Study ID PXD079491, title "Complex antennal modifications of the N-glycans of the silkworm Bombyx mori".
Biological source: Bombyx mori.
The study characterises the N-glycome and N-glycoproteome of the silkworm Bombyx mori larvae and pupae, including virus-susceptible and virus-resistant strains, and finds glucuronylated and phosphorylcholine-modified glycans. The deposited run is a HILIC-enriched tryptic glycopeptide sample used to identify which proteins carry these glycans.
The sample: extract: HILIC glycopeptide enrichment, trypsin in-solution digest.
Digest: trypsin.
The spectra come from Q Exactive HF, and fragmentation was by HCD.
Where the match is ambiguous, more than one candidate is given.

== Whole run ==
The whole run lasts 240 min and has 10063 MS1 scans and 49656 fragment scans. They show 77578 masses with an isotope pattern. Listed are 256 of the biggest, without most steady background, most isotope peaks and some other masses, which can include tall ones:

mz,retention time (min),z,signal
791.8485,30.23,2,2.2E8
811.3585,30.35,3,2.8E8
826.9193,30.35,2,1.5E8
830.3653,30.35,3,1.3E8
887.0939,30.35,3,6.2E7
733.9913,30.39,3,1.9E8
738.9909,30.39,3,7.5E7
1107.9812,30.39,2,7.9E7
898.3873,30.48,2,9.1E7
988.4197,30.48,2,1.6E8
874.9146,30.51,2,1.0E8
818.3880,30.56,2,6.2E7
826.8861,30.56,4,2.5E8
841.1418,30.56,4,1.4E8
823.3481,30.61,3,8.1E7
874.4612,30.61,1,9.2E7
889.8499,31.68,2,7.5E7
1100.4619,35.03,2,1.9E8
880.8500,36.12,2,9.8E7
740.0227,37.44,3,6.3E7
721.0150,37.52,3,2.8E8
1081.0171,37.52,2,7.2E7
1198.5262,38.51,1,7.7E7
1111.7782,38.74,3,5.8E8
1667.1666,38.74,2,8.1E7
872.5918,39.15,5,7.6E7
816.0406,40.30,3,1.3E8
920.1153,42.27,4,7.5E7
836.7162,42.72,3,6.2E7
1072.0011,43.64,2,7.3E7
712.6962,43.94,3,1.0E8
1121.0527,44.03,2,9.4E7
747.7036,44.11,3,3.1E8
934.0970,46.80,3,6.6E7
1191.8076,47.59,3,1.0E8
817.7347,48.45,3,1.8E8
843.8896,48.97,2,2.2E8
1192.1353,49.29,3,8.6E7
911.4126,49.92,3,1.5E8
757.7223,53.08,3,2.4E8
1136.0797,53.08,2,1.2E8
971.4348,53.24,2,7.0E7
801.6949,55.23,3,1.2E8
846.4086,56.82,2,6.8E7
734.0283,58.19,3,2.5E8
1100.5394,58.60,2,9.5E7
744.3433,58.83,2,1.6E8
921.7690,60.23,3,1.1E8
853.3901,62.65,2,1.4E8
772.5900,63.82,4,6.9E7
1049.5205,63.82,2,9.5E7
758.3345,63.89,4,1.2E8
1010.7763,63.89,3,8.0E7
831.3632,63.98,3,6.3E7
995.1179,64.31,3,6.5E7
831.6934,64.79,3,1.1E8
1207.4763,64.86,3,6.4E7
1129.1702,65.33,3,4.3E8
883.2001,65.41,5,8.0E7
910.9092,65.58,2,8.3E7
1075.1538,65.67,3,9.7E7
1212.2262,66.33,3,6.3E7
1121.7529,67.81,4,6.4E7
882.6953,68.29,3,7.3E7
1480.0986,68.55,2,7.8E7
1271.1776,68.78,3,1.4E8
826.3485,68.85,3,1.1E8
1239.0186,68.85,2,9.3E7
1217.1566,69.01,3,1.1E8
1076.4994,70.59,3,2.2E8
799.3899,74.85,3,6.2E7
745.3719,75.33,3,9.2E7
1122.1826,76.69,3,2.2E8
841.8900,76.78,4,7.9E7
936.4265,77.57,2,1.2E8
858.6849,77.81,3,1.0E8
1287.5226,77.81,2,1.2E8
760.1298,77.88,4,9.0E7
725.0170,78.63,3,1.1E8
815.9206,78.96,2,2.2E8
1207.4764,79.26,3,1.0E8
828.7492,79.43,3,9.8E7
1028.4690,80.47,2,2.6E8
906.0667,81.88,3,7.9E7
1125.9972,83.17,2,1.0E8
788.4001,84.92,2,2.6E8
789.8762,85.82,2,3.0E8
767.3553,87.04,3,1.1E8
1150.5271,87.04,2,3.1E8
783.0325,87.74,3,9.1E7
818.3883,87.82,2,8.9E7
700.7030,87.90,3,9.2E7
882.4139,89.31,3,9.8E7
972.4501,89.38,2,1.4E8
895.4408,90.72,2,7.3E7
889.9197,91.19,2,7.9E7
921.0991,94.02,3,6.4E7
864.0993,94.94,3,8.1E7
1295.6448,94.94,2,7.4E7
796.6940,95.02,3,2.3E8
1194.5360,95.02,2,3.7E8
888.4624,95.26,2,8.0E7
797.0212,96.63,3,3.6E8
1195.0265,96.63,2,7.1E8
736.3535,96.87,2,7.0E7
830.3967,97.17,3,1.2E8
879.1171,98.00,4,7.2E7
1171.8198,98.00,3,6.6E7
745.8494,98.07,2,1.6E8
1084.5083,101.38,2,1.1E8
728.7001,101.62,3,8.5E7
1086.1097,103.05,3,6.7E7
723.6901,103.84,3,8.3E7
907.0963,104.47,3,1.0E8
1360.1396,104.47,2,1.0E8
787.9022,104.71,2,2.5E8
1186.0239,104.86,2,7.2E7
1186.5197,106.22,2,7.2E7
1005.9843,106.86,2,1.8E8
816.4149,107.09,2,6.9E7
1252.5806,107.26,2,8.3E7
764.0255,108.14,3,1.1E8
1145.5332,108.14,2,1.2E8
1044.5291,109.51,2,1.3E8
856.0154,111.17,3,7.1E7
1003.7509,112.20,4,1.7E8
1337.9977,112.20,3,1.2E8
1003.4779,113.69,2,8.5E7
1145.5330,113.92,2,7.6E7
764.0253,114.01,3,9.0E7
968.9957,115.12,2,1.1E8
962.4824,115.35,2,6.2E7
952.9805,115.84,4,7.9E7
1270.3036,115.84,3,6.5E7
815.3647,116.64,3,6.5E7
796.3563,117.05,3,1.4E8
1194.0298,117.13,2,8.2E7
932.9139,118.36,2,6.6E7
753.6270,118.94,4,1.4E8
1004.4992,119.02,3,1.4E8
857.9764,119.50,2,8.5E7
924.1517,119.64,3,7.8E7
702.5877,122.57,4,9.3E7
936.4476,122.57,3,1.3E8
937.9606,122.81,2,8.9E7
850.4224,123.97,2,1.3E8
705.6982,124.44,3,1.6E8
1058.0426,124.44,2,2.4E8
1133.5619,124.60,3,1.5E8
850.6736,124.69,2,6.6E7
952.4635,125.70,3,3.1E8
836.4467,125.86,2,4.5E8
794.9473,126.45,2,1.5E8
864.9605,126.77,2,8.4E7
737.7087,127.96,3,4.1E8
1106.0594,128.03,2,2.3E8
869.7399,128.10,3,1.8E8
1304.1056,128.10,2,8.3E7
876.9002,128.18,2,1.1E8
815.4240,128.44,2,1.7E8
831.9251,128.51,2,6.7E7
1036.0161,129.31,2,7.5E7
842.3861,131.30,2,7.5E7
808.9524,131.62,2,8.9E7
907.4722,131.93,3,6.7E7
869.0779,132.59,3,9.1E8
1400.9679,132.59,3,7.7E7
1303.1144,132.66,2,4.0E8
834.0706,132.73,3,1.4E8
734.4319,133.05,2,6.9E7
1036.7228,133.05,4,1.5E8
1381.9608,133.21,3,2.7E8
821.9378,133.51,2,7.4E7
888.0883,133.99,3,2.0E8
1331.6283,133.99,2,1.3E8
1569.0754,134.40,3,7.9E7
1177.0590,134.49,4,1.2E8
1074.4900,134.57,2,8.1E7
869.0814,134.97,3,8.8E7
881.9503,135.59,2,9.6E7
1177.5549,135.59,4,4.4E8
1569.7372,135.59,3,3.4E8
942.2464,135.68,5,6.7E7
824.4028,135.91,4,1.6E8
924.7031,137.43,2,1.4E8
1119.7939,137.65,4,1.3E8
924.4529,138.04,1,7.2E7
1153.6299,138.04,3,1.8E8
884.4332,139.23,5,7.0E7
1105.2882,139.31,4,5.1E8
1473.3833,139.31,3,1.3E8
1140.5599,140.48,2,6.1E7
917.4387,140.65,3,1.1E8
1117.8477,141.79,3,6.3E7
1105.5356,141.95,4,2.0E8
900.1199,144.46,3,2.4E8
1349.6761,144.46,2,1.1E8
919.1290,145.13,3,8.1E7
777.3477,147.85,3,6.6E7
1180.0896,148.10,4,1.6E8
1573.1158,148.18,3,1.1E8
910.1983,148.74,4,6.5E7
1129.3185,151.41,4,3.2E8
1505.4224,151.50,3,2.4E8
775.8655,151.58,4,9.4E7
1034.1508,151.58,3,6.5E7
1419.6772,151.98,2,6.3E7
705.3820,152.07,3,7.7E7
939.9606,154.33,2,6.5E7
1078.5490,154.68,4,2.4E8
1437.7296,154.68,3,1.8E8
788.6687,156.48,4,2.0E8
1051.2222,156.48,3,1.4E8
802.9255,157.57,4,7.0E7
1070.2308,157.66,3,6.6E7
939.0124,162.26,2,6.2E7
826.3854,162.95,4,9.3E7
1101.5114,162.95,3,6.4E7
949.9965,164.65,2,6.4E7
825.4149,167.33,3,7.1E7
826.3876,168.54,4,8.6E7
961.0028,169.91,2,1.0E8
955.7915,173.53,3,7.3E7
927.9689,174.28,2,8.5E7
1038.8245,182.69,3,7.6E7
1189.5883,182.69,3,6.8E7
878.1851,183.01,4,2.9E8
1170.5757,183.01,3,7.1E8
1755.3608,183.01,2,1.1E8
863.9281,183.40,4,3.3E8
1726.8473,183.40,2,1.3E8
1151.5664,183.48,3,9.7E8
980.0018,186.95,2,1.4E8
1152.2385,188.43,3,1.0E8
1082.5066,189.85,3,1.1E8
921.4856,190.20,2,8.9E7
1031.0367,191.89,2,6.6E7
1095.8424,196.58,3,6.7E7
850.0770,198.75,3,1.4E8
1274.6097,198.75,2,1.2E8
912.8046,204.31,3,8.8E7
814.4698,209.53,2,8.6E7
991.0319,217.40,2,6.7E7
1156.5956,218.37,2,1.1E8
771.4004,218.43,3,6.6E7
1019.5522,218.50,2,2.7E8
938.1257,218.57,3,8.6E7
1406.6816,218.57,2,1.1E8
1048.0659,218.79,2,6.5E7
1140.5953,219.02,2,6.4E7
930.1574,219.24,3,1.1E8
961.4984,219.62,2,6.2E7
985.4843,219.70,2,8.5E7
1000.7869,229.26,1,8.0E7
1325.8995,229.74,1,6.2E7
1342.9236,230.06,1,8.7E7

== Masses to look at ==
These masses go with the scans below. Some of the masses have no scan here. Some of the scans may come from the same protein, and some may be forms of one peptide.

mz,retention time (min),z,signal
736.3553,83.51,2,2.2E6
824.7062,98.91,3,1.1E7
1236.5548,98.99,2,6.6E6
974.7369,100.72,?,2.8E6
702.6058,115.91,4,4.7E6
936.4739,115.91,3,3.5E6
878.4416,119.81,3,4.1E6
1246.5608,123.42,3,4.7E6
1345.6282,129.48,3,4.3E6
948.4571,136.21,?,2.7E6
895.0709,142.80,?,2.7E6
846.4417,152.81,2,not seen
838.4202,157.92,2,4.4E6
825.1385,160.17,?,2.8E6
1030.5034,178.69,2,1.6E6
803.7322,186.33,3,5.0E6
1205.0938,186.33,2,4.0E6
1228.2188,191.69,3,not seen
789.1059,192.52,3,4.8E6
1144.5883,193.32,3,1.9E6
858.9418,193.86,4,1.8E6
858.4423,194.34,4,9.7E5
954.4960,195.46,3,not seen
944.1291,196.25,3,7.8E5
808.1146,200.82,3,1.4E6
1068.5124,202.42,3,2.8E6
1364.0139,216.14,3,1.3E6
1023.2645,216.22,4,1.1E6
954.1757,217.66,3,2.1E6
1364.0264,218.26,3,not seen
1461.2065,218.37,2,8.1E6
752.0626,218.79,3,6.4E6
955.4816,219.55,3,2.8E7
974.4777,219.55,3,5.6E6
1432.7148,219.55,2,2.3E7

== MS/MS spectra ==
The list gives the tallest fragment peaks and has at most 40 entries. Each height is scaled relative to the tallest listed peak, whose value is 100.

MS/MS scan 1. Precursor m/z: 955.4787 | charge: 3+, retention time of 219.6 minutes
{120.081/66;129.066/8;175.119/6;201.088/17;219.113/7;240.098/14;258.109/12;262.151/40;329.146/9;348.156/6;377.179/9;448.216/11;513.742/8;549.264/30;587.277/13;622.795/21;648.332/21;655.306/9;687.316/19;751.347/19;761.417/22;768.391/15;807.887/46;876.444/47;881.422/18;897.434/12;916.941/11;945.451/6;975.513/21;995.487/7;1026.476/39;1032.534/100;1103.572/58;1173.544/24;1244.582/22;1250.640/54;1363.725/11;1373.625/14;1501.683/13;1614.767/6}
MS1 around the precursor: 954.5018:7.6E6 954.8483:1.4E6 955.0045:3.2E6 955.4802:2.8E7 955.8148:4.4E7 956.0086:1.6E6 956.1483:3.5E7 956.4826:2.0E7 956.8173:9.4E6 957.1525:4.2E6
Peptide: PLESNNIEEFAEQLFAGVDLVTADSR
Est. probability: 0.55
Not ruled out: LPESNNIEEFAEQLFAGVDLVTADSR [0.20]
Fragment matches under the best match: 120.081: immonium F, 129.066: int. AG, 175.119: y1, 201.088: int. AE, 219.113: int. FA, 240.098: int. EQ-H2O, 258.109: int. EQ, 262.151: y2, 329.146: int. AEQ, 348.156: int. EFA, 377.179: y3, 448.216: y4, 549.264: y5, 648.332: y6, 655.306: b6, 761.417: y7, 768.391: b7, 876.444: y8, 897.434: b8, 975.513: y9, 1026.476: b9, 1032.534: y10, 1103.572: y11, 1173.544: b10, 1244.582: b11, 1250.640: y12, 1363.725: y13, 1373.625: b12, 1501.683: b13, 1614.767: b14

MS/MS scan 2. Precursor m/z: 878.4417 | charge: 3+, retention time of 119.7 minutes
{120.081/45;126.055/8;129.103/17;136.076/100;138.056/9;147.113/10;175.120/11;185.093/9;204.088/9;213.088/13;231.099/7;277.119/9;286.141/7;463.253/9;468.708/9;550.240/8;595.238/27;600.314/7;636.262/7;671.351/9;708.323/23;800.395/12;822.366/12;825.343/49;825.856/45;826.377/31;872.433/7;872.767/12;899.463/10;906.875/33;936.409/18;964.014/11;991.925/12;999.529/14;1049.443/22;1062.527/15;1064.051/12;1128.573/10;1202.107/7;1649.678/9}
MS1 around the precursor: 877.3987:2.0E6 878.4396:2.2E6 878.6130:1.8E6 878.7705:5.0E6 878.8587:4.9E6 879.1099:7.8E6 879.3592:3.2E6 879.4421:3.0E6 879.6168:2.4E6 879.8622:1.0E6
Peptide: ETFEEAGLRPQDVVYVEAHGTGTK
Est. probability: 0.99
From: Fatty acid synthase (A0A8R2R2F9)
Fragment matches: 120.081: immonium F, 129.103: y1-H2O, 136.076: immonium Y, 147.113: y1, 213.088: b2-H2O, 231.099: b2, 277.119: int. FE, 463.253: y5, 600.314: y6, 671.351: y7, 800.395: y8, 872.433: parent-H2O^3+, 872.767: parent-NH3^3+, 899.463: y9, 964.014: y18^2+, 999.529: y19^2+, 1062.527: y10, 1064.051: y20^2+, 1128.573: y21^2+, 1202.107: y22^2+

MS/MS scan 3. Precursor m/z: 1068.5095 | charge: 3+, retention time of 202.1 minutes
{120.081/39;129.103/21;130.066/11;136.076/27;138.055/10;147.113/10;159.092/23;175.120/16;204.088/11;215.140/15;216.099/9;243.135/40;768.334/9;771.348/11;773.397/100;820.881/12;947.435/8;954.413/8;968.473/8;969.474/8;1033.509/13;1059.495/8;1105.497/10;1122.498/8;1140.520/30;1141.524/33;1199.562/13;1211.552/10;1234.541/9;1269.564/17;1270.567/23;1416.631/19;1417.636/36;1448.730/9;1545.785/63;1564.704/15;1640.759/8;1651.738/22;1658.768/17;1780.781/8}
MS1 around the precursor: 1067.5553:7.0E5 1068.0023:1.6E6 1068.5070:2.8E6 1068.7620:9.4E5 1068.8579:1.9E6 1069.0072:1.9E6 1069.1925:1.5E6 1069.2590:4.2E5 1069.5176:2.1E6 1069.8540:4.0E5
Peptide: WDHSLEWSVANFSVPPSGENIIEFDLSK
Est. probability: 0.90
From: Fatty acid synthase (A0A8R2R2F9)
Fragment matches: 120.081: immonium F, 129.103: y1-H2O, 147.113: y1, 159.092: immonium W, 215.140: int. LE-CO, 243.135: int. LE, 768.334: b6, 771.348: b13-H2O^2+, 773.397: y14^2+, 820.881: b14-H2O^2+, 954.413: b7, 1122.498: b9-H2O, 1140.520: b9, 1141.524: b9 isotope, 1211.552: b10, 1448.730: y13, 1545.785: y14, 1640.759: b14-H2O, 1658.768: b14

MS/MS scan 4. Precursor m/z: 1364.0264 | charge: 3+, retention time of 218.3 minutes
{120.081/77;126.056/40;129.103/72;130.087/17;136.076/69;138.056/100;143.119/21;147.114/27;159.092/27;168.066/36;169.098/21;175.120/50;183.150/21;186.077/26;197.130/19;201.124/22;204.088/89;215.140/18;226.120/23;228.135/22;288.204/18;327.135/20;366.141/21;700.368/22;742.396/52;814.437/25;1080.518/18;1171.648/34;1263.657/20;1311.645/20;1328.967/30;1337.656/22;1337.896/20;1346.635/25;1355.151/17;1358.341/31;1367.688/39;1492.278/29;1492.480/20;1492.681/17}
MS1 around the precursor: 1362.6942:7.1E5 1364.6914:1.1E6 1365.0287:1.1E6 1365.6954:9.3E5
Peptide: ELQITPDGIVGHSVGEIGC[Carbamidomethyl]AYADETLTGEQAVLAAYWR
Est. probability: 0.50
From: Fatty acid synthase (A0A8R2R2F9), if the peptide is right
Fragment matches: 136.076: immonium Y, 159.092: immonium W, 175.120: y1, 215.140: a2, 1263.657: y11, 1355.151: b26-NH3^2+, 1358.341: parent-NH3^3+

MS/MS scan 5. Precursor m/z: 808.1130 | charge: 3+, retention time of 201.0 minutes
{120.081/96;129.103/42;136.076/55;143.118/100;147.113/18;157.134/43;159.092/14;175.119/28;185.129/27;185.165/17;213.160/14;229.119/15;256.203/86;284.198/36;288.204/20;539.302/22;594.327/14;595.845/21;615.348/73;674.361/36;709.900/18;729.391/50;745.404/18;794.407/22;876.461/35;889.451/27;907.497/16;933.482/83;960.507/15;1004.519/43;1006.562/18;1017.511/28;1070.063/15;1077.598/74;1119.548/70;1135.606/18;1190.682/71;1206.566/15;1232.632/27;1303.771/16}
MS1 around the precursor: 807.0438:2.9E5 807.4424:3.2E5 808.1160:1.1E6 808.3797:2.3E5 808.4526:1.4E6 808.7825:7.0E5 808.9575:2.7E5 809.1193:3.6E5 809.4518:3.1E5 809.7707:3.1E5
Peptide: [Carbamidomethyl]-LLLELTHEAIIDAGFNPTELR
Est. probability: 0.30
From: Fatty acid synthase (A0A8R2R2F9), if the peptide is right
Fragment matches: 120.081: immonium F, 143.118: a1, 157.134: int. AI-CO, 175.119: y1, 185.129: int. AI, 229.119: int. ID, 256.203: a2, 284.198: b2, 288.204: y2, 539.302: b9^2+, 595.845: b10^2+, 615.348: y5, 709.900: b12^2+, 729.391: y6, 876.461: y7, 933.482: y8, 1004.519: y9, 1006.562: b8, 1070.063: y19^2+, 1077.598: b9, 1119.548: y10, 1190.682: b10, 1232.632: y11, 1303.771: b11

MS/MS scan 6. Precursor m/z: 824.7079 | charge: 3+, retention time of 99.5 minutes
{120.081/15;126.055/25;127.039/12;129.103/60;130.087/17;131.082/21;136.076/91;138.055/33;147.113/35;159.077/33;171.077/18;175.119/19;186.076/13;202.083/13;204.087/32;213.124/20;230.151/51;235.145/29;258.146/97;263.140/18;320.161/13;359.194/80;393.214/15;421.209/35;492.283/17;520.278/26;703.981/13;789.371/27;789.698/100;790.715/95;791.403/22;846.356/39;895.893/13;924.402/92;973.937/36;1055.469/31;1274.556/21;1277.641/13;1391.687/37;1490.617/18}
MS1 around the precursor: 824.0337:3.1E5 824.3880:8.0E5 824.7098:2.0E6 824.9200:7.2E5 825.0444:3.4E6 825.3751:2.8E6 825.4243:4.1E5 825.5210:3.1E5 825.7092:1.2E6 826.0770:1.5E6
Peptide: unassigned

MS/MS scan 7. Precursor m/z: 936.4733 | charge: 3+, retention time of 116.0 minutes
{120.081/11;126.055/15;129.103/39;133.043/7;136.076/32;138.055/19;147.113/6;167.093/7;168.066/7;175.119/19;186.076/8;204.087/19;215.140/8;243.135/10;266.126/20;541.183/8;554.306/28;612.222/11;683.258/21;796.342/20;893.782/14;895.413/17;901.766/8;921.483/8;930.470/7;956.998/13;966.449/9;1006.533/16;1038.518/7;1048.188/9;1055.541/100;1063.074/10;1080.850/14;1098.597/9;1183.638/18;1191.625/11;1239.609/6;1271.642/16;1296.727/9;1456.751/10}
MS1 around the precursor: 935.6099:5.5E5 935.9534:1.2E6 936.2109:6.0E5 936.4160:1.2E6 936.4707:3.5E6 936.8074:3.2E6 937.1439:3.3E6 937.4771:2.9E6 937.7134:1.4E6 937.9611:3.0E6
Peptide: AGHC[Carbamidomethyl]DAAIVAGTNLC[Carbamidomethyl]LKPANSLNFHR
Est. probability: 0.99
From: Fatty acid synthase (A0A8R2R2F9)
Fragment matches: 120.081: immonium F, 133.043: immonium C(cam), 175.119: y1, 266.126: b3, 541.183: b5, 612.222: b6, 683.258: b7, 796.342: b8, 893.782: y24^3+, 895.413: b9, 921.483: y16^2+, 930.470: parent-H2O^3+, 956.998: y17^2+, 966.449: b10, 1006.533: y18^2+, 1038.518: y9-NH3, 1055.541: y9, 1063.074: y19^2+, 1098.597: y20^2+, 1183.638: y10, 1191.625: y22^2+, 1239.609: b24-H2O^2+, 1271.642: y23^2+, 1296.727: y11, 1456.751: y12

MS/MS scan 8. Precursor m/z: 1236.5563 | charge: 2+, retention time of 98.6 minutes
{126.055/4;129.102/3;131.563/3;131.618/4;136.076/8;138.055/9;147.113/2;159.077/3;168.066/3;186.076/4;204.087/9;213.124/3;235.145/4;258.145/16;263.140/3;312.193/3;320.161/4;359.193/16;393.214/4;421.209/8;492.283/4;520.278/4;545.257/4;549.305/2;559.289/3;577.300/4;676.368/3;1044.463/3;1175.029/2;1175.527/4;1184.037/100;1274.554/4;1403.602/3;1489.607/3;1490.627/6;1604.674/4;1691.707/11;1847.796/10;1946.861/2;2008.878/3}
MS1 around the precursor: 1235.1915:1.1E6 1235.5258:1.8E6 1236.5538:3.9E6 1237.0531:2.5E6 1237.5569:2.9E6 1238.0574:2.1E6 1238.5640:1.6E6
Peptide: unknown

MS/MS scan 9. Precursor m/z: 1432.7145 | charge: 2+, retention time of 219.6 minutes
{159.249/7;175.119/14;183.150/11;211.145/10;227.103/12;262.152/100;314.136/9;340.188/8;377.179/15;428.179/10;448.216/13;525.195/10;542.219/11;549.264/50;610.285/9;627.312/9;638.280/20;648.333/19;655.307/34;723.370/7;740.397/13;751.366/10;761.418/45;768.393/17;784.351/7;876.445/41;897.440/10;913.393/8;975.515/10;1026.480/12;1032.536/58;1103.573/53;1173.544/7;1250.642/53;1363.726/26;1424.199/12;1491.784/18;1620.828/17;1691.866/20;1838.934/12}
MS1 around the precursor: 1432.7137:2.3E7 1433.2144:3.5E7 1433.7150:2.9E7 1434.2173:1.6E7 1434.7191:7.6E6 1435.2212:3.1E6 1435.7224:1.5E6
Peptide: LPESNNIEEFAEQLFAGVDLVTADSR
Est. probability: 0.99
From: Fatty acid synthase (A0A8R2R2F9)
Fragment matches: 175.119: y1, 183.150: a2, 211.145: b2, 227.103: int. PE, 262.152: y2, 314.136: int. PES, 340.188: b3, 377.179: y3, 428.179: int. PESN, 448.216: y4, 542.219: int. PESNN, 549.264: y5, 627.312: a6, 638.280: b6-NH3, 648.333: y6, 655.307: b6, 740.397: a7, 751.366: b7-NH3, 761.418: y7, 768.393: b7, 876.445: y8, 897.440: b8, 975.515: y9, 1026.480: b9, 1032.536: y10, 1103.573: y11, 1173.544: b10, 1250.642: y12, 1363.726: y13, 1424.199: parent-NH3^2+, 1491.784: y14, 1620.828: y15, 1691.866: y16, 1838.934: y17

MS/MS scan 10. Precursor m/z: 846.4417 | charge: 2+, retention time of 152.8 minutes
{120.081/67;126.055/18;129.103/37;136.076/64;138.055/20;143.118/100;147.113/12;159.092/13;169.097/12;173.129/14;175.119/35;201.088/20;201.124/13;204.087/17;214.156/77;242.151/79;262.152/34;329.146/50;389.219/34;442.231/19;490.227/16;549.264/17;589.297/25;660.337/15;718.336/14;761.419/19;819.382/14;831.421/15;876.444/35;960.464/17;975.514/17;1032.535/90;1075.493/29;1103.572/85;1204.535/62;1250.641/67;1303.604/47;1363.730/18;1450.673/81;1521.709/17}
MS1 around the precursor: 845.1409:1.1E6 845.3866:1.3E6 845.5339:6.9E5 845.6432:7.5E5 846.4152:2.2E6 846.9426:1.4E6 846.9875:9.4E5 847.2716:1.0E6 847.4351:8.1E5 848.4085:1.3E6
Relative to scan 9, this peptide measures about 1172.55 Da lighter. Shared peaks include that scan's y5, y7, y8, y9, y10, y11, y12 and y13.
Peptide: AEQLFAGVDLVTADSR
Est. probability: 0.99
From: Fatty acid synthase (A0A8R2R2F9)
Fragment matches: 120.081: immonium F, 173.129: int. VT-CO, 175.119: y1, 201.088: b2, 201.124: int. VT, 214.156: int. QL-CO, 242.151: int. QL, 262.152: y2, 329.146: b3, 389.219: int. QLF, 442.231: b4, 549.264: y5, 589.297: b5, 660.337: b6, 761.419: y7, 876.444: y8, 975.514: y9, 1032.535: y10, 1103.572: y11, 1250.641: y12, 1363.730: y13

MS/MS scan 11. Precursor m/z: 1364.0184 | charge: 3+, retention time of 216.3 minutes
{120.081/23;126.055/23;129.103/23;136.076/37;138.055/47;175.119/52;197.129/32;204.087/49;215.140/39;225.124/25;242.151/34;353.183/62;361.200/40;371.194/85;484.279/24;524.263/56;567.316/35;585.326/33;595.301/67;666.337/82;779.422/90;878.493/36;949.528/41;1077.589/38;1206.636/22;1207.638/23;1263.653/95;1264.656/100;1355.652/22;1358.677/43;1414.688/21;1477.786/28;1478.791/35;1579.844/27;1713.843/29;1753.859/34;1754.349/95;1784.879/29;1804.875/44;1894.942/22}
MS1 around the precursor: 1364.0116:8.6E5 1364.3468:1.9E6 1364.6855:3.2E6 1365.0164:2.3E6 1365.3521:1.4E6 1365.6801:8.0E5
Peptide: ELQITPDGIVGHSVGEIGC[Carbamidomethyl]AYADETLTGEQAVLAAYWR
Est. probability: 0.90
From: Fatty acid synthase (A0A8R2R2F9)
Fragment matches: 136.076: immonium Y, 175.119: y1, 215.140: a2, 225.124: b2-H2O, 242.151: int. LQ, 353.183: b3-H2O, 361.200: y2, 371.194: b3, 484.279: b4, 524.263: y3, 567.316: b5-H2O, 585.326: b5, 595.301: y4, 666.337: y5, 779.422: y6, 878.493: y7, 949.528: y8, 1077.589: y9, 1206.636: y10, 1207.638: y10 isotope, 1263.653: y11, 1264.656: y11 isotope, 1477.786: y13, 1478.791: y13 isotope

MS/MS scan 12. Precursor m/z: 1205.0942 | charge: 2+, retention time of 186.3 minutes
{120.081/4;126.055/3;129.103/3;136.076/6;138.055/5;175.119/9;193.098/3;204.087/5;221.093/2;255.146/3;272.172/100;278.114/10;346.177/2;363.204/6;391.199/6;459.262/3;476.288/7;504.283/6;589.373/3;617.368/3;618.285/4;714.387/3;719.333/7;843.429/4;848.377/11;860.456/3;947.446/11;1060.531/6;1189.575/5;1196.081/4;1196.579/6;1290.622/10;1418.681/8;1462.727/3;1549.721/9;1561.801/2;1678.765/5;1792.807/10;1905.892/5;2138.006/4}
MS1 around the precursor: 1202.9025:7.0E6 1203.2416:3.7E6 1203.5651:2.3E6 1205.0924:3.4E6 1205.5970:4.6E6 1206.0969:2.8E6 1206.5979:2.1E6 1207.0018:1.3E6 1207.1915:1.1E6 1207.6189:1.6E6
Peptide: GYGLLLNEMQTEIVETSSGDPR
Est. probability: 0.99
From: Fatty acid synthase (A0A8R2R2F9)
Fragment matches: 136.076: immonium Y, 175.119: y1, 193.098: a2, 221.093: b2, 255.146: y2-NH3, 272.172: y2, 278.114: b3, 363.204: a4, 391.199: b4, 476.288: a5, 504.283: b5, 589.373: a6, 617.368: b6, 618.285: y6, 714.387: b7-NH3, 719.333: y7, 843.429: b8-NH3, 848.377: y8, 860.456: b8, 947.446: y9, 1060.531: y10, 1189.575: y11, 1196.081: parent-H2O^2+, 1196.579: parent-NH3^2+, 1290.622: y12, 1418.681: y13, 1462.727: b13, 1549.721: y14, 1561.801: b14, 1678.765: y15, 1792.807: y16, 1905.892: y17, 2138.006: b20

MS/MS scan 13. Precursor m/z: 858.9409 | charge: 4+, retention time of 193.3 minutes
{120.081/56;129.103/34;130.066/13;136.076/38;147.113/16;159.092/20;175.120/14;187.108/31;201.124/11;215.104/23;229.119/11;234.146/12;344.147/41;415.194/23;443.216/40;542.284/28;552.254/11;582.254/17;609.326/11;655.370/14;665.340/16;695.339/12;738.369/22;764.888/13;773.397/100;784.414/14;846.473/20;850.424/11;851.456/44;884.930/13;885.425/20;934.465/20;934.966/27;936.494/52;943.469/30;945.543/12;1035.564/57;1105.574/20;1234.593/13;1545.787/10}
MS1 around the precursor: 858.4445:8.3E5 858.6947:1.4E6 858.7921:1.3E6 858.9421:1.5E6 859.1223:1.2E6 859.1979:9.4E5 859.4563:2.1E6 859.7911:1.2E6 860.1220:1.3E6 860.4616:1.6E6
Peptide: VKWDHSLEWSVANFSVPPSGENIIEFDLSK picked at isotope +2
Est. probability: 0.60
From: Fatty acid synthase (A0A8R2R2F9), if the peptide is right
Fragment matches: 120.081: immonium F, 129.103: y1-H2O, 147.113: y1, 159.092: immonium W, 187.108: int. SV, 201.124: int. SL, 229.119: int. DL, 234.146: y2, 582.254: int. PPSGEN, 609.326: y5, 738.369: y6, 764.888: y14-NH3^2+, 773.397: y14^2+, 850.424: b14^2+, 851.456: y7, 884.930: b15-H2O^2+, 885.425: b15-NH3^2+, 934.465: b16-H2O^2+, 934.966: b16-H2O^2+ isotope, 943.469: b16^2+, 1545.787: y14

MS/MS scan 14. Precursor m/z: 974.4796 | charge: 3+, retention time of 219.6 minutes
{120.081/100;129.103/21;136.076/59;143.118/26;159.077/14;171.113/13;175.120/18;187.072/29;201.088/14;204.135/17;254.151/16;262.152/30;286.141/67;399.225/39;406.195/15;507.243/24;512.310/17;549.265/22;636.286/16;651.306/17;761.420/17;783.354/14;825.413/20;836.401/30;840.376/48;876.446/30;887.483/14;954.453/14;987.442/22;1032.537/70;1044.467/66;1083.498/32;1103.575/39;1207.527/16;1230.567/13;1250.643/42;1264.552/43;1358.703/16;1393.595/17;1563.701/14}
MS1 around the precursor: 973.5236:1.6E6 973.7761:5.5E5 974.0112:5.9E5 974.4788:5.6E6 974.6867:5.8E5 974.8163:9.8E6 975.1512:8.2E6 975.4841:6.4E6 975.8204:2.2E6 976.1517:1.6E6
Against scan 9, this peptide measures about 57.00 Da heavier. Recurring here: that scan's y1, y2, y5, y7, y8, y10, y11 and y12. Moved by the same mass: that scan's b7 to 825.413, b8 to 954.453, b9 to 1083.498, b10 to 1230.567.
Peptide: [Carbamidomethyl]-LPESNNIEEFAEQLFAGVDLVTADSR
Est. probability: 0.70
From: Fatty acid synthase (A0A8R2R2F9), if the peptide is right
Fragment matches: 120.081: immonium F, 143.118: a1, 159.077: int. AD-CO, 171.113: b1, 175.120: y1, 187.072: int. AD, 201.088: int. AE, 262.152: y2, 549.265: y5, 761.420: y7, 825.413: b7, 876.446: y8, 954.453: b8, 1032.537: y10, 1083.498: b9, 1103.575: y11, 1230.567: b10, 1250.643: y12

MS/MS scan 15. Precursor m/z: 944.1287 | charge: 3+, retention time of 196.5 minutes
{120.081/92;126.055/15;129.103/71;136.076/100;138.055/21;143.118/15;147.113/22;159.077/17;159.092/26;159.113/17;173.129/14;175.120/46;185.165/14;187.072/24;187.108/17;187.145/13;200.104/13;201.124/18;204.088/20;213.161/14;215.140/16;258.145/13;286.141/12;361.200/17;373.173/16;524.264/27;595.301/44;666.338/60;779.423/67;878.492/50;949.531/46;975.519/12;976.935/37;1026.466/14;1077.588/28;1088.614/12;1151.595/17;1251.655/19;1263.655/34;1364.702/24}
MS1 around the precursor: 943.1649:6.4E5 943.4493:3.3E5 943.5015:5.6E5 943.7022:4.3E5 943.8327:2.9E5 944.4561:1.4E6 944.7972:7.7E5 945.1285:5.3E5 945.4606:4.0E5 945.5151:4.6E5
Compared with scan 11, the neutral mass is about 1259.67 Da lighter. Recurring here: that scan's y3, y4, y5, y6, y7, y8, y9 and y11.
Peptide: SVGEIGC[Carbamidomethyl]AYADETLTGEQAVLAAYWR
Est. probability: 0.99
From: Fatty acid synthase (A0A8R2R2F9)
Fragment matches: 136.076: immonium Y, 159.077: int. TG, 159.092: immonium W, 159.113: a2, 175.120: y1, 185.165: int. VL-CO, 187.072: int. GE, 187.108: b2, 187.145: int. TL-CO, 200.104: int. QA, 213.161: int. VL, 215.140: int. TL, 286.141: int. VGE, 361.200: y2, 373.173: b4, 524.264: y3, 595.301: y4, 666.338: y5, 779.423: y6, 878.492: y7, 949.531: y8, 1077.588: y9, 1263.655: y11, 1364.702: y12

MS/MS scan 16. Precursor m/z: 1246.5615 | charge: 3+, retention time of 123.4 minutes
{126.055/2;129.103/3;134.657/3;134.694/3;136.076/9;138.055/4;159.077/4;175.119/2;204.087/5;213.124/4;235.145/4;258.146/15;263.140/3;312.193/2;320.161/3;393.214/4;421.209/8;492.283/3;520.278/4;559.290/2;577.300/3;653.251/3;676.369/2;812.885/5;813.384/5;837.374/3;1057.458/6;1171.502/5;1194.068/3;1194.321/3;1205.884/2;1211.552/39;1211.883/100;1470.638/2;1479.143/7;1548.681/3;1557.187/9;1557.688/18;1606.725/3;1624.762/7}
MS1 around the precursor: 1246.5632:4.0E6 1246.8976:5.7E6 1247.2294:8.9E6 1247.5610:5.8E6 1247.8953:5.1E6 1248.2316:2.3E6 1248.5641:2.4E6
Peptide: unknown

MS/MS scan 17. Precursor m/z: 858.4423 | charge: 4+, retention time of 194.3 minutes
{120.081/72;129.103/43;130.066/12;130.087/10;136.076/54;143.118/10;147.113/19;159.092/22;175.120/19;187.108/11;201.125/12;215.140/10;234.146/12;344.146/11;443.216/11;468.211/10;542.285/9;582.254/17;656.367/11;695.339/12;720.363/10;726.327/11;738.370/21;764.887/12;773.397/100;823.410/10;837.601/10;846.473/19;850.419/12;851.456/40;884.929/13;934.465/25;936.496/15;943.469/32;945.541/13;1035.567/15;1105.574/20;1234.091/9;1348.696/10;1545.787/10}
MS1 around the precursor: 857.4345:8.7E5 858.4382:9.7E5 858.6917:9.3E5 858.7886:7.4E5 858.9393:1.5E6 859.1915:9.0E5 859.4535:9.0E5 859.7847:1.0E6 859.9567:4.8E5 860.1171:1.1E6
Against scan 3, the neutral mass is about 227.23 Da heavier. The peaks in common include scan 3's y1, y14 and y14^2+.
Peptide: VKWDHSLEWSVANFSVPPSGENIIEFDLSK
Est. probability: 0.60
From: Fatty acid synthase (A0A8R2R2F9), if the peptide is right
Fragment matches: 120.081: immonium F, 129.103: y1-H2O, 130.087: y1-NH3, 147.113: y1, 159.092: immonium W, 187.108: int. SV, 201.125: int. SL, 234.146: y2, 468.211: int. PPSGE, 582.254: int. PPSGEN, 720.363: y6-H2O, 738.370: y6, 764.887: y14-NH3^2+, 773.397: y14^2+, 850.419: b14^2+, 851.456: y7, 884.929: b15-H2O^2+, 934.465: b16-H2O^2+, 943.469: b16^2+, 1234.091: b22^2+, 1545.787: y14

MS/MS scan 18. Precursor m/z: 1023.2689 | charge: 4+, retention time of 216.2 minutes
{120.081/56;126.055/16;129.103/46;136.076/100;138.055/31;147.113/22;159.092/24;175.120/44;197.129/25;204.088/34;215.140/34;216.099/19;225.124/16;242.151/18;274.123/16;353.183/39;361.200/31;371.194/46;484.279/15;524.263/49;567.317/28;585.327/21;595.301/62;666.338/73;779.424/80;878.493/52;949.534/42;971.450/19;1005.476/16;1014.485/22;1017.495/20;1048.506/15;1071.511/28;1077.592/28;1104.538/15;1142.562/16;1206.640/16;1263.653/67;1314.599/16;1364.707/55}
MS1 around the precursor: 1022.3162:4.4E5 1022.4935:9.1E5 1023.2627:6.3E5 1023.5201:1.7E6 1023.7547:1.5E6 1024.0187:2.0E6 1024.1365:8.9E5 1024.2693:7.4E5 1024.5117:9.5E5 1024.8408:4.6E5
The same neutral mass as scan 11, at another charge and at about the same time. The peaks in common include that scan's y4, y5, y6, y7, y8, y9, y10 and y11.
Peptide: ELQITPDGIVGHSVGEIGC[Carbamidomethyl]AYADETLTGEQAVLAAYWR
Est. probability: 0.90
From: Fatty acid synthase (A0A8R2R2F9)
Fragment matches: 136.076: immonium Y, 159.092: immonium W, 175.120: y1, 215.140: a2, 225.124: b2-H2O, 242.151: int. LQ, 353.183: b3-H2O, 361.200: y2, 371.194: b3, 484.279: b4, 524.263: y3, 567.317: b5-H2O, 585.327: b5, 595.301: y4, 666.338: y5, 779.424: y6, 878.493: y7, 949.534: y8, 1077.592: y9, 1206.640: y10, 1263.653: y11, 1364.707: y12

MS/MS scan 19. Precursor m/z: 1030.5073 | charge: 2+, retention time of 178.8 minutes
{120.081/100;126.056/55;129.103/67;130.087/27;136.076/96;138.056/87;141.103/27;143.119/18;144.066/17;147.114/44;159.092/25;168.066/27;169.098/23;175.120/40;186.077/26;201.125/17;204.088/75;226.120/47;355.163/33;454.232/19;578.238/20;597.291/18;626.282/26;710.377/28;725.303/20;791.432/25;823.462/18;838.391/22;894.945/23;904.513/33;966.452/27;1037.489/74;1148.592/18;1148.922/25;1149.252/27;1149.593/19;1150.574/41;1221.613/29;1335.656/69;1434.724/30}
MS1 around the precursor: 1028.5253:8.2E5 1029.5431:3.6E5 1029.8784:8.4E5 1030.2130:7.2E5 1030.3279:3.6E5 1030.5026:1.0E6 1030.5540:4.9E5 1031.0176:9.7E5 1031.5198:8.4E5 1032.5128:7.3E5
Peptide: VGDPQEVNAIAQLFC[Carbamidomethyl]ENR
Est. probability: 0.99
From: Fatty acid synthase (A0A8R2R2F9)
Fragment matches: 120.081: immonium F, 129.103: a2, 175.120: y1, 226.120: int. PQ, 355.163: int. PQE, 454.232: int. PQEV, 578.238: y4, 626.282: b6, 725.303: y5, 838.391: y6, 894.945: y15^2+, 966.452: y7, 1037.489: y8, 1150.574: y9, 1221.613: y10, 1335.656: y11, 1434.724: y12

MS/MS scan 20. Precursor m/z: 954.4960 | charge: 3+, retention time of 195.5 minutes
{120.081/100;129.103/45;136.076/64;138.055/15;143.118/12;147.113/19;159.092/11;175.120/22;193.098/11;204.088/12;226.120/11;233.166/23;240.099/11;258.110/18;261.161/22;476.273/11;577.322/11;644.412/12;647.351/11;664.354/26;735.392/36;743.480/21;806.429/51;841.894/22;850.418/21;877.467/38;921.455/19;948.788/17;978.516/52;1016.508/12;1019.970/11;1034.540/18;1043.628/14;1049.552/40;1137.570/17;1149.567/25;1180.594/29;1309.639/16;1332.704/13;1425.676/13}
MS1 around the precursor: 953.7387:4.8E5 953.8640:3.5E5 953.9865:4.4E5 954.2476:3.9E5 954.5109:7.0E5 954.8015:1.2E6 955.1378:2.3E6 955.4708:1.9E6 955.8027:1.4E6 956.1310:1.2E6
Peptide: FLIN[Deamidated]VLEGSGHFDVC[Carbamidomethyl]EGGSVVVTGLVR
Est. probability: 0.50
Not ruled out: FLINVLEGSGHFDVC[Carbamidomethyl]EGGSVVVTGLVR picked at isotope +1 [0.40]
From: Fatty acid synthase (A0A8R2R2F9)
Fragment matches under the best match: 120.081: immonium F, 175.120: y1, 233.166: a2, 261.161: b2, 644.412: y6, 743.480: y7, 1016.508: y20^2+, 1043.628: y11, 1137.570: y22^2+, 1332.704: y13

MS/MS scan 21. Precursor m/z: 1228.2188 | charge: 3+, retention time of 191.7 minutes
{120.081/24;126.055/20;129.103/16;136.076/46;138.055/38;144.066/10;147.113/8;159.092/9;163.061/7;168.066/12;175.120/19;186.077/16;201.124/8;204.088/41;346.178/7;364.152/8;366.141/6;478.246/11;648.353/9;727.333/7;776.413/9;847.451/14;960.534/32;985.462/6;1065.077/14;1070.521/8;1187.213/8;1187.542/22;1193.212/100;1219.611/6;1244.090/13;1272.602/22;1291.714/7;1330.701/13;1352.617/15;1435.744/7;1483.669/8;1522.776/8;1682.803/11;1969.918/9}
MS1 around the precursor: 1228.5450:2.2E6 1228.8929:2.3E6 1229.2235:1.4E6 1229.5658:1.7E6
Peptide: unassigned

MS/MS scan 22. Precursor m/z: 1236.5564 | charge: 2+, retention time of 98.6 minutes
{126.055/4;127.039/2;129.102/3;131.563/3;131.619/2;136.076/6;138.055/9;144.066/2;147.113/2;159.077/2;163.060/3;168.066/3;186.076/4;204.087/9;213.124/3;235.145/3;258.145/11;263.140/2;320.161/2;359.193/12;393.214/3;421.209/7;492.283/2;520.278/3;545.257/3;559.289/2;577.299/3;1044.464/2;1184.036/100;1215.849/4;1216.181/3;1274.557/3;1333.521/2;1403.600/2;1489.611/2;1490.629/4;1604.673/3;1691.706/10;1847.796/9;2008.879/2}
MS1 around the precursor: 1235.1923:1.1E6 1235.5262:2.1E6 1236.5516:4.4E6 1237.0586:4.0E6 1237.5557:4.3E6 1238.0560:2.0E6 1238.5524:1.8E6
Peptide: none found

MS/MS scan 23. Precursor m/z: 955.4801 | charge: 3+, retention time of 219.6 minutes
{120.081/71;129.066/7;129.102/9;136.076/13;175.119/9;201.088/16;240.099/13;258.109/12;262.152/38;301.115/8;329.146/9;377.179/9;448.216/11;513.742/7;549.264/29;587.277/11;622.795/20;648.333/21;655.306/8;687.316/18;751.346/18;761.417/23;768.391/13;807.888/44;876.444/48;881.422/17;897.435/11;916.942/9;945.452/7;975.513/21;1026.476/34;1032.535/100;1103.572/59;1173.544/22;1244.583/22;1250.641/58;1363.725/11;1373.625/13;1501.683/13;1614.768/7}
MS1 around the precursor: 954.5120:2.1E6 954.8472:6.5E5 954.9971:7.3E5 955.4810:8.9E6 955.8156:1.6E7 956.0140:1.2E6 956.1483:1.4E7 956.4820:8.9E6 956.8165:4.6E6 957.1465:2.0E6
Peptide: PLESNNIEEFAEQLFAGVDLVTADSR
Est. probability: 0.40
Not ruled out: LPESNNIEEFAEQLFAGVDLVTADSR [0.30]
Fragment matches under the best match: 120.081: immonium F, 129.066: int. AG, 175.119: y1, 201.088: int. AE, 240.099: int. EQ-H2O, 258.109: int. EQ, 262.152: y2, 329.146: int. AEQ, 377.179: y3, 448.216: y4, 549.264: y5, 648.333: y6, 655.306: b6, 761.417: y7, 768.391: b7, 876.444: y8, 897.435: b8, 975.513: y9, 1026.476: b9, 1032.535: y10, 1103.572: y11, 1173.544: b10, 1244.583: b11, 1250.641: y12, 1363.725: y13, 1373.625: b12, 1501.683: b13, 1614.768: b14

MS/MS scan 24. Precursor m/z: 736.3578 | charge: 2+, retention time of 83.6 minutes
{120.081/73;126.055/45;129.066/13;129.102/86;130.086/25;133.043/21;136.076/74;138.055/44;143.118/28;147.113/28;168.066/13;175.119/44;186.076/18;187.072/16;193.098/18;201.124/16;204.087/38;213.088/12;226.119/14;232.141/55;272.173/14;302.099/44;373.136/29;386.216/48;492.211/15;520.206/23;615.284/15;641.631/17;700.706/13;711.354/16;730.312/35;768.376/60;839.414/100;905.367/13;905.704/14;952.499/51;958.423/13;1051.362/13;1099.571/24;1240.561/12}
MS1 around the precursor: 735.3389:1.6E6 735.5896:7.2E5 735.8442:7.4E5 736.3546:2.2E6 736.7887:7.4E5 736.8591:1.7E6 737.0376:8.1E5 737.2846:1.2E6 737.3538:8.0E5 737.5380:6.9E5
Peptide: ADDAFIAGHNIDGR
Est. probability: 0.99
From: Fatty acid synthase (A0A8R2R2F9)
Fragment matches: 120.081: immonium F, 129.066: int. AG, 175.119: y1, 187.072: b2, 232.141: y2, 302.099: b3, 373.136: b4, 492.211: a5, 520.206: b5, 615.284: b6-H2O, 711.354: y6, 768.376: y7, 839.414: y8, 952.499: y9, 1099.571: y10, 1240.561: b12

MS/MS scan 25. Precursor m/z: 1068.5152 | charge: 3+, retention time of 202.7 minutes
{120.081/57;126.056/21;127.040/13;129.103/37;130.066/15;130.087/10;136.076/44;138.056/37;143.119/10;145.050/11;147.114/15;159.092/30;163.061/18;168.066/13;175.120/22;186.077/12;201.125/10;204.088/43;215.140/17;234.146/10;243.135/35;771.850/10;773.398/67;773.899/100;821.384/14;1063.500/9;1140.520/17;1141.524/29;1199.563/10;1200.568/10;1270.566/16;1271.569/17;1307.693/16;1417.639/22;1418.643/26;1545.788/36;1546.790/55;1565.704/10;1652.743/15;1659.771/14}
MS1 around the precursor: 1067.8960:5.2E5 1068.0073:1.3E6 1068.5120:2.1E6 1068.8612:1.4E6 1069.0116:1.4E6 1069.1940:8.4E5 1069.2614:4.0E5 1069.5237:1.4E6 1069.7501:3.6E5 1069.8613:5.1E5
Same precursor as scan 3. Recurring here: that scan's b9, y1, y14 and y14^2+.
Peptide: WDHSLEWSVANFSVPPSGENIIEFDLSK
Est. probability: 0.60
From: Fatty acid synthase (A0A8R2R2F9), if the peptide is right
Fragment matches: 120.081: immonium F, 129.103: y1-H2O, 130.087: y1-NH3, 147.114: y1, 159.092: immonium W, 234.146: y2, 773.398: y14^2+, 773.899: y14^2+ isotope, 1063.500: b19^2+, 1140.520: b9, 1545.788: y14, 1546.790: y14 isotope

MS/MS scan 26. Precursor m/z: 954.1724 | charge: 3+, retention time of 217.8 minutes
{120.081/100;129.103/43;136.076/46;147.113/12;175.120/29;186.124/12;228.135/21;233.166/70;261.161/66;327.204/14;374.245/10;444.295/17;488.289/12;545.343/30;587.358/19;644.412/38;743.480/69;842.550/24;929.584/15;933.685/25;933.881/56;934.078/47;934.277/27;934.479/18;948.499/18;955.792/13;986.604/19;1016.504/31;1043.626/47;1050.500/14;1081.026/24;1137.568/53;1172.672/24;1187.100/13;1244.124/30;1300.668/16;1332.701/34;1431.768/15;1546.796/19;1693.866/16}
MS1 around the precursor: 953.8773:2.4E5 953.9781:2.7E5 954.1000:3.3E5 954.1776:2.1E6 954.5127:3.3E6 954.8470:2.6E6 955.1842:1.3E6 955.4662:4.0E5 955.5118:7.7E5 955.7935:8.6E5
Peptide: FLINVLEGSGHFDVC[Carbamidomethyl]EGGSVVVTGLVR
Est. probability: 0.99
From: Fatty acid synthase (A0A8R2R2F9)
Fragment matches: 120.081: immonium F, 175.120: y1, 228.135: int. IN, 233.166: a2, 261.161: b2, 327.204: int. INV, 374.245: b3, 444.295: y4, 488.289: b4, 545.343: y5, 587.358: b5, 644.412: y6, 743.480: y7, 842.550: y8, 929.584: y9, 986.604: y10, 1016.504: y20^2+, 1043.626: y11, 1050.500: b20-H2O^2+, 1081.026: y21^2+, 1137.568: y22^2+, 1172.672: y12, 1187.100: y23^2+, 1244.124: y24^2+, 1300.668: y25^2+, 1332.701: y13, 1431.768: y14, 1546.796: y15, 1693.866: y16

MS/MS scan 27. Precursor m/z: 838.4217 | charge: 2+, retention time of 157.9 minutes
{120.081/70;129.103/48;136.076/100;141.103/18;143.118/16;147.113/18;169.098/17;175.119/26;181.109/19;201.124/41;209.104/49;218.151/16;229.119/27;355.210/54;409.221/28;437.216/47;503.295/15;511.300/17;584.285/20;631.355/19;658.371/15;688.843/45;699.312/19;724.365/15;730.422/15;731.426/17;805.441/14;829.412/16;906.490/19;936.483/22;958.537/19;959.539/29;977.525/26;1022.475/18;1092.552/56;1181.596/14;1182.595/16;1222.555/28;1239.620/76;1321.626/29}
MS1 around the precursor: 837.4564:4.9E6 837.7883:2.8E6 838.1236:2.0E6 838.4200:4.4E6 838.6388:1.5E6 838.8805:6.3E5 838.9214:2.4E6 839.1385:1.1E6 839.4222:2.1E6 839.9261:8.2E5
Peptide: DLAHFDATFFGVHAK
Est. probability: 0.99
From: Fatty acid synthase (A0A8R2R2F9)
Fragment matches: 120.081: immonium F, 129.103: y1-H2O, 147.113: y1, 181.109: int. AH-CO, 201.124: a2, 209.104: int. AH, 218.151: y2, 229.119: b2, 355.210: y3, 409.221: a4, 437.216: b4, 511.300: y5, 584.285: b5, 658.371: y6, 688.843: y12^2+, 699.312: b6, 724.365: y13^2+, 805.441: y7, 829.412: parent-H2O^2+, 906.490: y8, 977.525: y9, 1092.552: y10, 1222.555: b11, 1239.620: y11, 1321.626: b12

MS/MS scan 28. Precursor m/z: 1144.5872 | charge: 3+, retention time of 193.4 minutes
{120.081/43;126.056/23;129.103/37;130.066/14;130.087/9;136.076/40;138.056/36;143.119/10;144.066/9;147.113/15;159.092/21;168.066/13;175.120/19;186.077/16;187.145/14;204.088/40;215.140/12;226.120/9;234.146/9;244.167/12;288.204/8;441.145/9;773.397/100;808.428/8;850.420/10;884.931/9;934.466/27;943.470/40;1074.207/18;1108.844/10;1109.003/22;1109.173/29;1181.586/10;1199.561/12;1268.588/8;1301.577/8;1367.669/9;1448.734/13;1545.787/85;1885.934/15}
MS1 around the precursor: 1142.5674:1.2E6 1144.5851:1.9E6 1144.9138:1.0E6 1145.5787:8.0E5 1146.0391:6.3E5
Peptide: VKWDHSLEWSVANFSVPPSGENIIEFDLSK picked at isotope +1
Est. probability: 0.90
From: Fatty acid synthase (A0A8R2R2F9)
Fragment matches: 120.081: immonium F, 129.103: y1-H2O, 130.087: y1-NH3, 147.113: y1, 159.092: immonium W, 234.146: y2, 773.397: y14^2+, 850.420: b14^2+, 884.931: b15-H2O^2+, 934.466: b16-H2O^2+, 943.470: b16^2+, 1181.586: b9, 1367.669: b11, 1448.734: y13, 1545.787: y14, 1885.934: b16

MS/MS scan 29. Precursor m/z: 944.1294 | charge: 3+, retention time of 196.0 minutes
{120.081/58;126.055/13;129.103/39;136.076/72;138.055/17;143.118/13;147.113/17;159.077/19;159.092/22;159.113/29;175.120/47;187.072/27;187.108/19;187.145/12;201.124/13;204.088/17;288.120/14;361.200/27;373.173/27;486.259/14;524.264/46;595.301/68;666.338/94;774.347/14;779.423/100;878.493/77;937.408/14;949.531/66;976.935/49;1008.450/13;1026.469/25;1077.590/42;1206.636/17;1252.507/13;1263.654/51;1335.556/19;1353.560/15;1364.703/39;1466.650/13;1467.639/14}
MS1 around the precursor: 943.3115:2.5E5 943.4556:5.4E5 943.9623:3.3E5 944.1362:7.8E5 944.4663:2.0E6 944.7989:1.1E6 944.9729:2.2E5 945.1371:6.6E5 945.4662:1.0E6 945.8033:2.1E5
Same precursor as scan 15. The peaks in common include scan 15's y4, y5, y6, y7, y8, y9, y11 and y12.
Peptide: SVGEIGC[Carbamidomethyl]AYADETLTGEQAVLAAYWR
Est. probability: 0.99
From: Fatty acid synthase (A0A8R2R2F9)
Fragment matches: 136.076: immonium Y, 159.077: int. TG, 159.092: immonium W, 159.113: a2, 175.120: y1, 187.072: int. GE, 187.108: b2, 288.120: int. TGE, 361.200: y2, 373.173: b4, 486.259: b5, 524.264: y3, 595.301: y4, 666.338: y5, 774.347: b8, 779.423: y6, 878.493: y7, 937.408: b9, 949.531: y8, 1008.450: b10, 1077.590: y9, 1206.636: y10, 1263.654: y11, 1335.556: b13-H2O, 1353.560: b13, 1364.703: y12, 1466.650: b14

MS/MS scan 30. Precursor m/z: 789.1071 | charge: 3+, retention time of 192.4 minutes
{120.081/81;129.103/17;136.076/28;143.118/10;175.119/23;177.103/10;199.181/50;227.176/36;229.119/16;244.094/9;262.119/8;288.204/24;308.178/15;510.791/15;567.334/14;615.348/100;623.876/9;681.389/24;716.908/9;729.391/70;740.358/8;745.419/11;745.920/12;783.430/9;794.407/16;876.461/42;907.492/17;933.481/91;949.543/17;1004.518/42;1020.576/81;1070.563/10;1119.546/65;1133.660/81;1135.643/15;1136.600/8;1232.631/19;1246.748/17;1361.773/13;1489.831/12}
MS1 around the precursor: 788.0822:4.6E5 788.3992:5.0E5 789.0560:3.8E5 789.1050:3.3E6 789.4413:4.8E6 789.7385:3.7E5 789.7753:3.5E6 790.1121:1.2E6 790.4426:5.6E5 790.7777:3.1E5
Peptide: LLLELTHEAIIDAGFNPTELR
Est. probability: 0.99
From: Fatty acid synthase (A0A8R2R2F9)
Fragment matches: 120.081: immonium F, 175.119: y1, 199.181: a2, 227.176: b2, 229.119: int. ID, 244.094: int. DAG, 262.119: int. FN, 288.204: y2, 308.178: y5^2+, 510.791: b9^2+, 567.334: b10^2+, 615.348: y5, 623.876: b11^2+, 681.389: b12^2+, 716.908: b13^2+, 729.391: y6, 745.419: b14^2+, 745.920: b14^2+ isotope, 783.430: parent-NH3^3+, 876.461: y7, 933.481: y8, 949.543: b8, 1004.518: y9, 1020.576: b9, 1119.546: y10, 1133.660: b10, 1232.631: y11, 1246.748: b11, 1361.773: b12, 1489.831: b14

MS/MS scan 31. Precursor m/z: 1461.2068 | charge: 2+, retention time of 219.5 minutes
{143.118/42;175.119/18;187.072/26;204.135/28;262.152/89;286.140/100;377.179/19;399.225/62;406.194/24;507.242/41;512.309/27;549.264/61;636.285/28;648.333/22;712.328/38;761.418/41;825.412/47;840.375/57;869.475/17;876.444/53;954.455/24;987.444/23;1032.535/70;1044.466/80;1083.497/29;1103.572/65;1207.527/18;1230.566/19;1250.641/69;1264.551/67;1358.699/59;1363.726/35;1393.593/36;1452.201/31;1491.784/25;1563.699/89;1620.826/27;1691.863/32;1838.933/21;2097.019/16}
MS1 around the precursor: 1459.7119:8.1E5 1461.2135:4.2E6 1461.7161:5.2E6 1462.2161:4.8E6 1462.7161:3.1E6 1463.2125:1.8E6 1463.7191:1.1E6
Relative to scan 9, the neutral mass is about 56.98 Da heavier. The peaks in common include that scan's y10, y11, y12, y13, y14, y15, y16 and y17.
Peptide: [Carbamidomethyl]-LPESNNIEEFAEQLFAGVDLVTADSR
Est. probability: 0.70
From: Fatty acid synthase (A0A8R2R2F9), if the peptide is right
Fragment matches: 143.118: a1, 175.119: y1, 187.072: int. AD, 262.152: y2, 377.179: y3, 549.264: y5, 648.333: y6, 712.328: b6, 761.418: y7, 825.412: b7, 876.444: y8, 954.455: b8, 1032.535: y10, 1083.497: b9, 1103.572: y11, 1230.566: b10, 1250.641: y12, 1363.726: y13, 1452.201: parent-H2O^2+, 1491.784: y14, 1620.826: y15, 1691.863: y16, 1838.933: y17, 2097.019: y19

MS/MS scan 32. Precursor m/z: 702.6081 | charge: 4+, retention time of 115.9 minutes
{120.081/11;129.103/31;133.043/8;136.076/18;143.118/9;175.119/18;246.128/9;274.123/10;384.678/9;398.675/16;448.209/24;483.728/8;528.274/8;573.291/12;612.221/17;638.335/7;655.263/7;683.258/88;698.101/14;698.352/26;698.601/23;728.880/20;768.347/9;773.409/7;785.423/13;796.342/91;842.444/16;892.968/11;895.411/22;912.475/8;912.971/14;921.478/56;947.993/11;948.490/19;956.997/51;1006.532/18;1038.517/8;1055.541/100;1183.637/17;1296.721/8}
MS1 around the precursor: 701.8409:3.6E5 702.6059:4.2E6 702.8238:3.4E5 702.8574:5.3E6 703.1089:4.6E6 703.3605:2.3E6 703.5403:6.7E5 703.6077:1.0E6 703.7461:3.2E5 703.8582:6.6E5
Same neutral mass as scan 7, in a different charge state and at about the same time. Recurring here: scan 7's b9, y1, y9, y10, y11, y16^2+, y17^2+ and y18^2+.
Peptide: AGHC[Carbamidomethyl]DAAIVAGTNLC[Carbamidomethyl]LKPANSLNFHR
Est. probability: 0.99
From: Fatty acid synthase (A0A8R2R2F9)
Fragment matches: 120.081: immonium F, 133.043: immonium C(cam), 175.119: y1, 246.128: int. LC[Carbamidomethyl]-CO, 274.123: int. LC[Carbamidomethyl], 398.675: b8^2+, 448.209: b9^2+, 483.728: b10^2+, 528.274: y9^2+, 573.291: y4, 612.221: b6, 638.335: y17^3+, 655.263: a7, 683.258: b7, 698.101: parent-H2O^4+, 698.352: parent-NH3^4+, 698.601: parent-NH3^4+ isotope, 728.880: y12^2+, 768.347: a8, 773.409: y6, 785.423: y13^2+, 796.342: b8, 842.444: y14^2+, 892.968: y15^2+, 895.411: b9, 912.475: y16-H2O^2+, 912.971: y16-NH3^2+, 921.478: y16^2+, 947.993: y17-H2O^2+, 948.490: y17-NH3^2+, 956.997: y17^2+, 1006.532: y18^2+, 1038.517: y9-NH3, 1055.541: y9, 1183.637: y10, 1296.721: y11

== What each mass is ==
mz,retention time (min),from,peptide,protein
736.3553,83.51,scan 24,ADDAFIAGHNIDGR,Fatty acid synthase (A0A8R2R2F9)
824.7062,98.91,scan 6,unknown,-
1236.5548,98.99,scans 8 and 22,unknown,-
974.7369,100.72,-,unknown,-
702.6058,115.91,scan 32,AGHC[Carbamidomethyl]DAAIVAGTNLC[Carbamidomethyl]LKPANSLNFHR,Fatty acid synthase (A0A8R2R2F9)
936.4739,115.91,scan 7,AGHC[Carbamidomethyl]DAAIVAGTNLC[Carbamidomethyl]LKPANSLNFHR,Fatty acid synthase (A0A8R2R2F9)
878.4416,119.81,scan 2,ETFEEAGLRPQDVVYVEAHGTGTK,Fatty acid synthase (A0A8R2R2F9)
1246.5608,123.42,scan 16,unknown,-
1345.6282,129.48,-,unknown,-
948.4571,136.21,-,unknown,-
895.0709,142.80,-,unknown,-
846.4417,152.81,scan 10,AEQLFAGVDLVTADSR,Fatty acid synthase (A0A8R2R2F9)
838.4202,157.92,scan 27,DLAHFDATFFGVHAK,Fatty acid synthase (A0A8R2R2F9)
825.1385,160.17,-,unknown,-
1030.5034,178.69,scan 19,VGDPQEVNAIAQLFC[Carbamidomethyl]ENR,Fatty acid synthase (A0A8R2R2F9)
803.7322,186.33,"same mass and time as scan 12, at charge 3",GYGLLLNEMQTEIVETSSGDPR,Fatty acid synthase (A0A8R2R2F9)
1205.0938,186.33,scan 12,GYGLLLNEMQTEIVETSSGDPR,Fatty acid synthase (A0A8R2R2F9)
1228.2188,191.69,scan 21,unknown,-
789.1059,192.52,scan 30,LLLELTHEAIIDAGFNPTELR,Fatty acid synthase (A0A8R2R2F9)
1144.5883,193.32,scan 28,VKWDHSLEWSVANFSVPPSGENIIEFDLSK picked at isotope +1,Fatty acid synthase (A0A8R2R2F9)
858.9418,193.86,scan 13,VKWDHSLEWSVANFSVPPSGENIIEFDLSK picked at isotope +2 (uncertain),"Fatty acid synthase (A0A8R2R2F9), if the peptide is right"
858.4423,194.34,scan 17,VKWDHSLEWSVANFSVPPSGENIIEFDLSK (uncertain),"Fatty acid synthase (A0A8R2R2F9), if the peptide is right"
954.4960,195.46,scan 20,FLIN[Deamidated]VLEGSGHFDVC[Carbamidomethyl]EGGSVVVTGLVR (uncertain),Fatty acid synthase (A0A8R2R2F9)
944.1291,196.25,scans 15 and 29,SVGEIGC[Carbamidomethyl]AYADETLTGEQAVLAAYWR,Fatty acid synthase (A0A8R2R2F9)
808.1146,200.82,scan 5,[Carbamidomethyl]-LLLELTHEAIIDAGFNPTELR (only a guess),"Fatty acid synthase (A0A8R2R2F9), if the peptide is right"
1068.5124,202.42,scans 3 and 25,WDHSLEWSVANFSVPPSGENIIEFDLSK,Fatty acid synthase (A0A8R2R2F9)
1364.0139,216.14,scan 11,ELQITPDGIVGHSVGEIGC[Carbamidomethyl]AYADETLTGEQAVLAAYWR,Fatty acid synthase (A0A8R2R2F9)
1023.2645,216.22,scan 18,ELQITPDGIVGHSVGEIGC[Carbamidomethyl]AYADETLTGEQAVLAAYWR,Fatty acid synthase (A0A8R2R2F9)
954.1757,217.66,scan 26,FLINVLEGSGHFDVC[Carbamidomethyl]EGGSVVVTGLVR,Fatty acid synthase (A0A8R2R2F9)
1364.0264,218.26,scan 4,ELQITPDGIVGHSVGEIGC[Carbamidomethyl]AYADETLTGEQAVLAAYWR (uncertain),"Fatty acid synthase (A0A8R2R2F9), if the peptide is right"
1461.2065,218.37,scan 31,[Carbamidomethyl]-LPESNNIEEFAEQLFAGVDLVTADSR (uncertain),"Fatty acid synthase (A0A8R2R2F9), if the peptide is right"
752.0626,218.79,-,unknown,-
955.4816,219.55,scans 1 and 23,PLESNNIEEFAEQLFAGVDLVTADSR (uncertain),-
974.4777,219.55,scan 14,[Carbamidomethyl]-LPESNNIEEFAEQLFAGVDLVTADSR (uncertain),"Fatty acid synthase (A0A8R2R2F9), if the peptide is right"
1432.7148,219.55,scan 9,LPESNNIEEFAEQLFAGVDLVTADSR,Fatty acid synthase (A0A8R2R2F9)

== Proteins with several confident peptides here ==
- Scans 2, 3, 7, 9, 10, 11, 12, 15, 18, 19, 20, 24, 26, 27, 28, 29, 30 and 32: 14 peptides of Fatty acid synthase (A0A8R2R2F9). These scans cover residues 26-51, 69-83, 94-114, 190-215, 288-329, 481-502, 581-618, 847-890 and 940-966 of its 2393 residues. Scans 4, 5, 13, 14, 17, 25 and 31 may belong here too.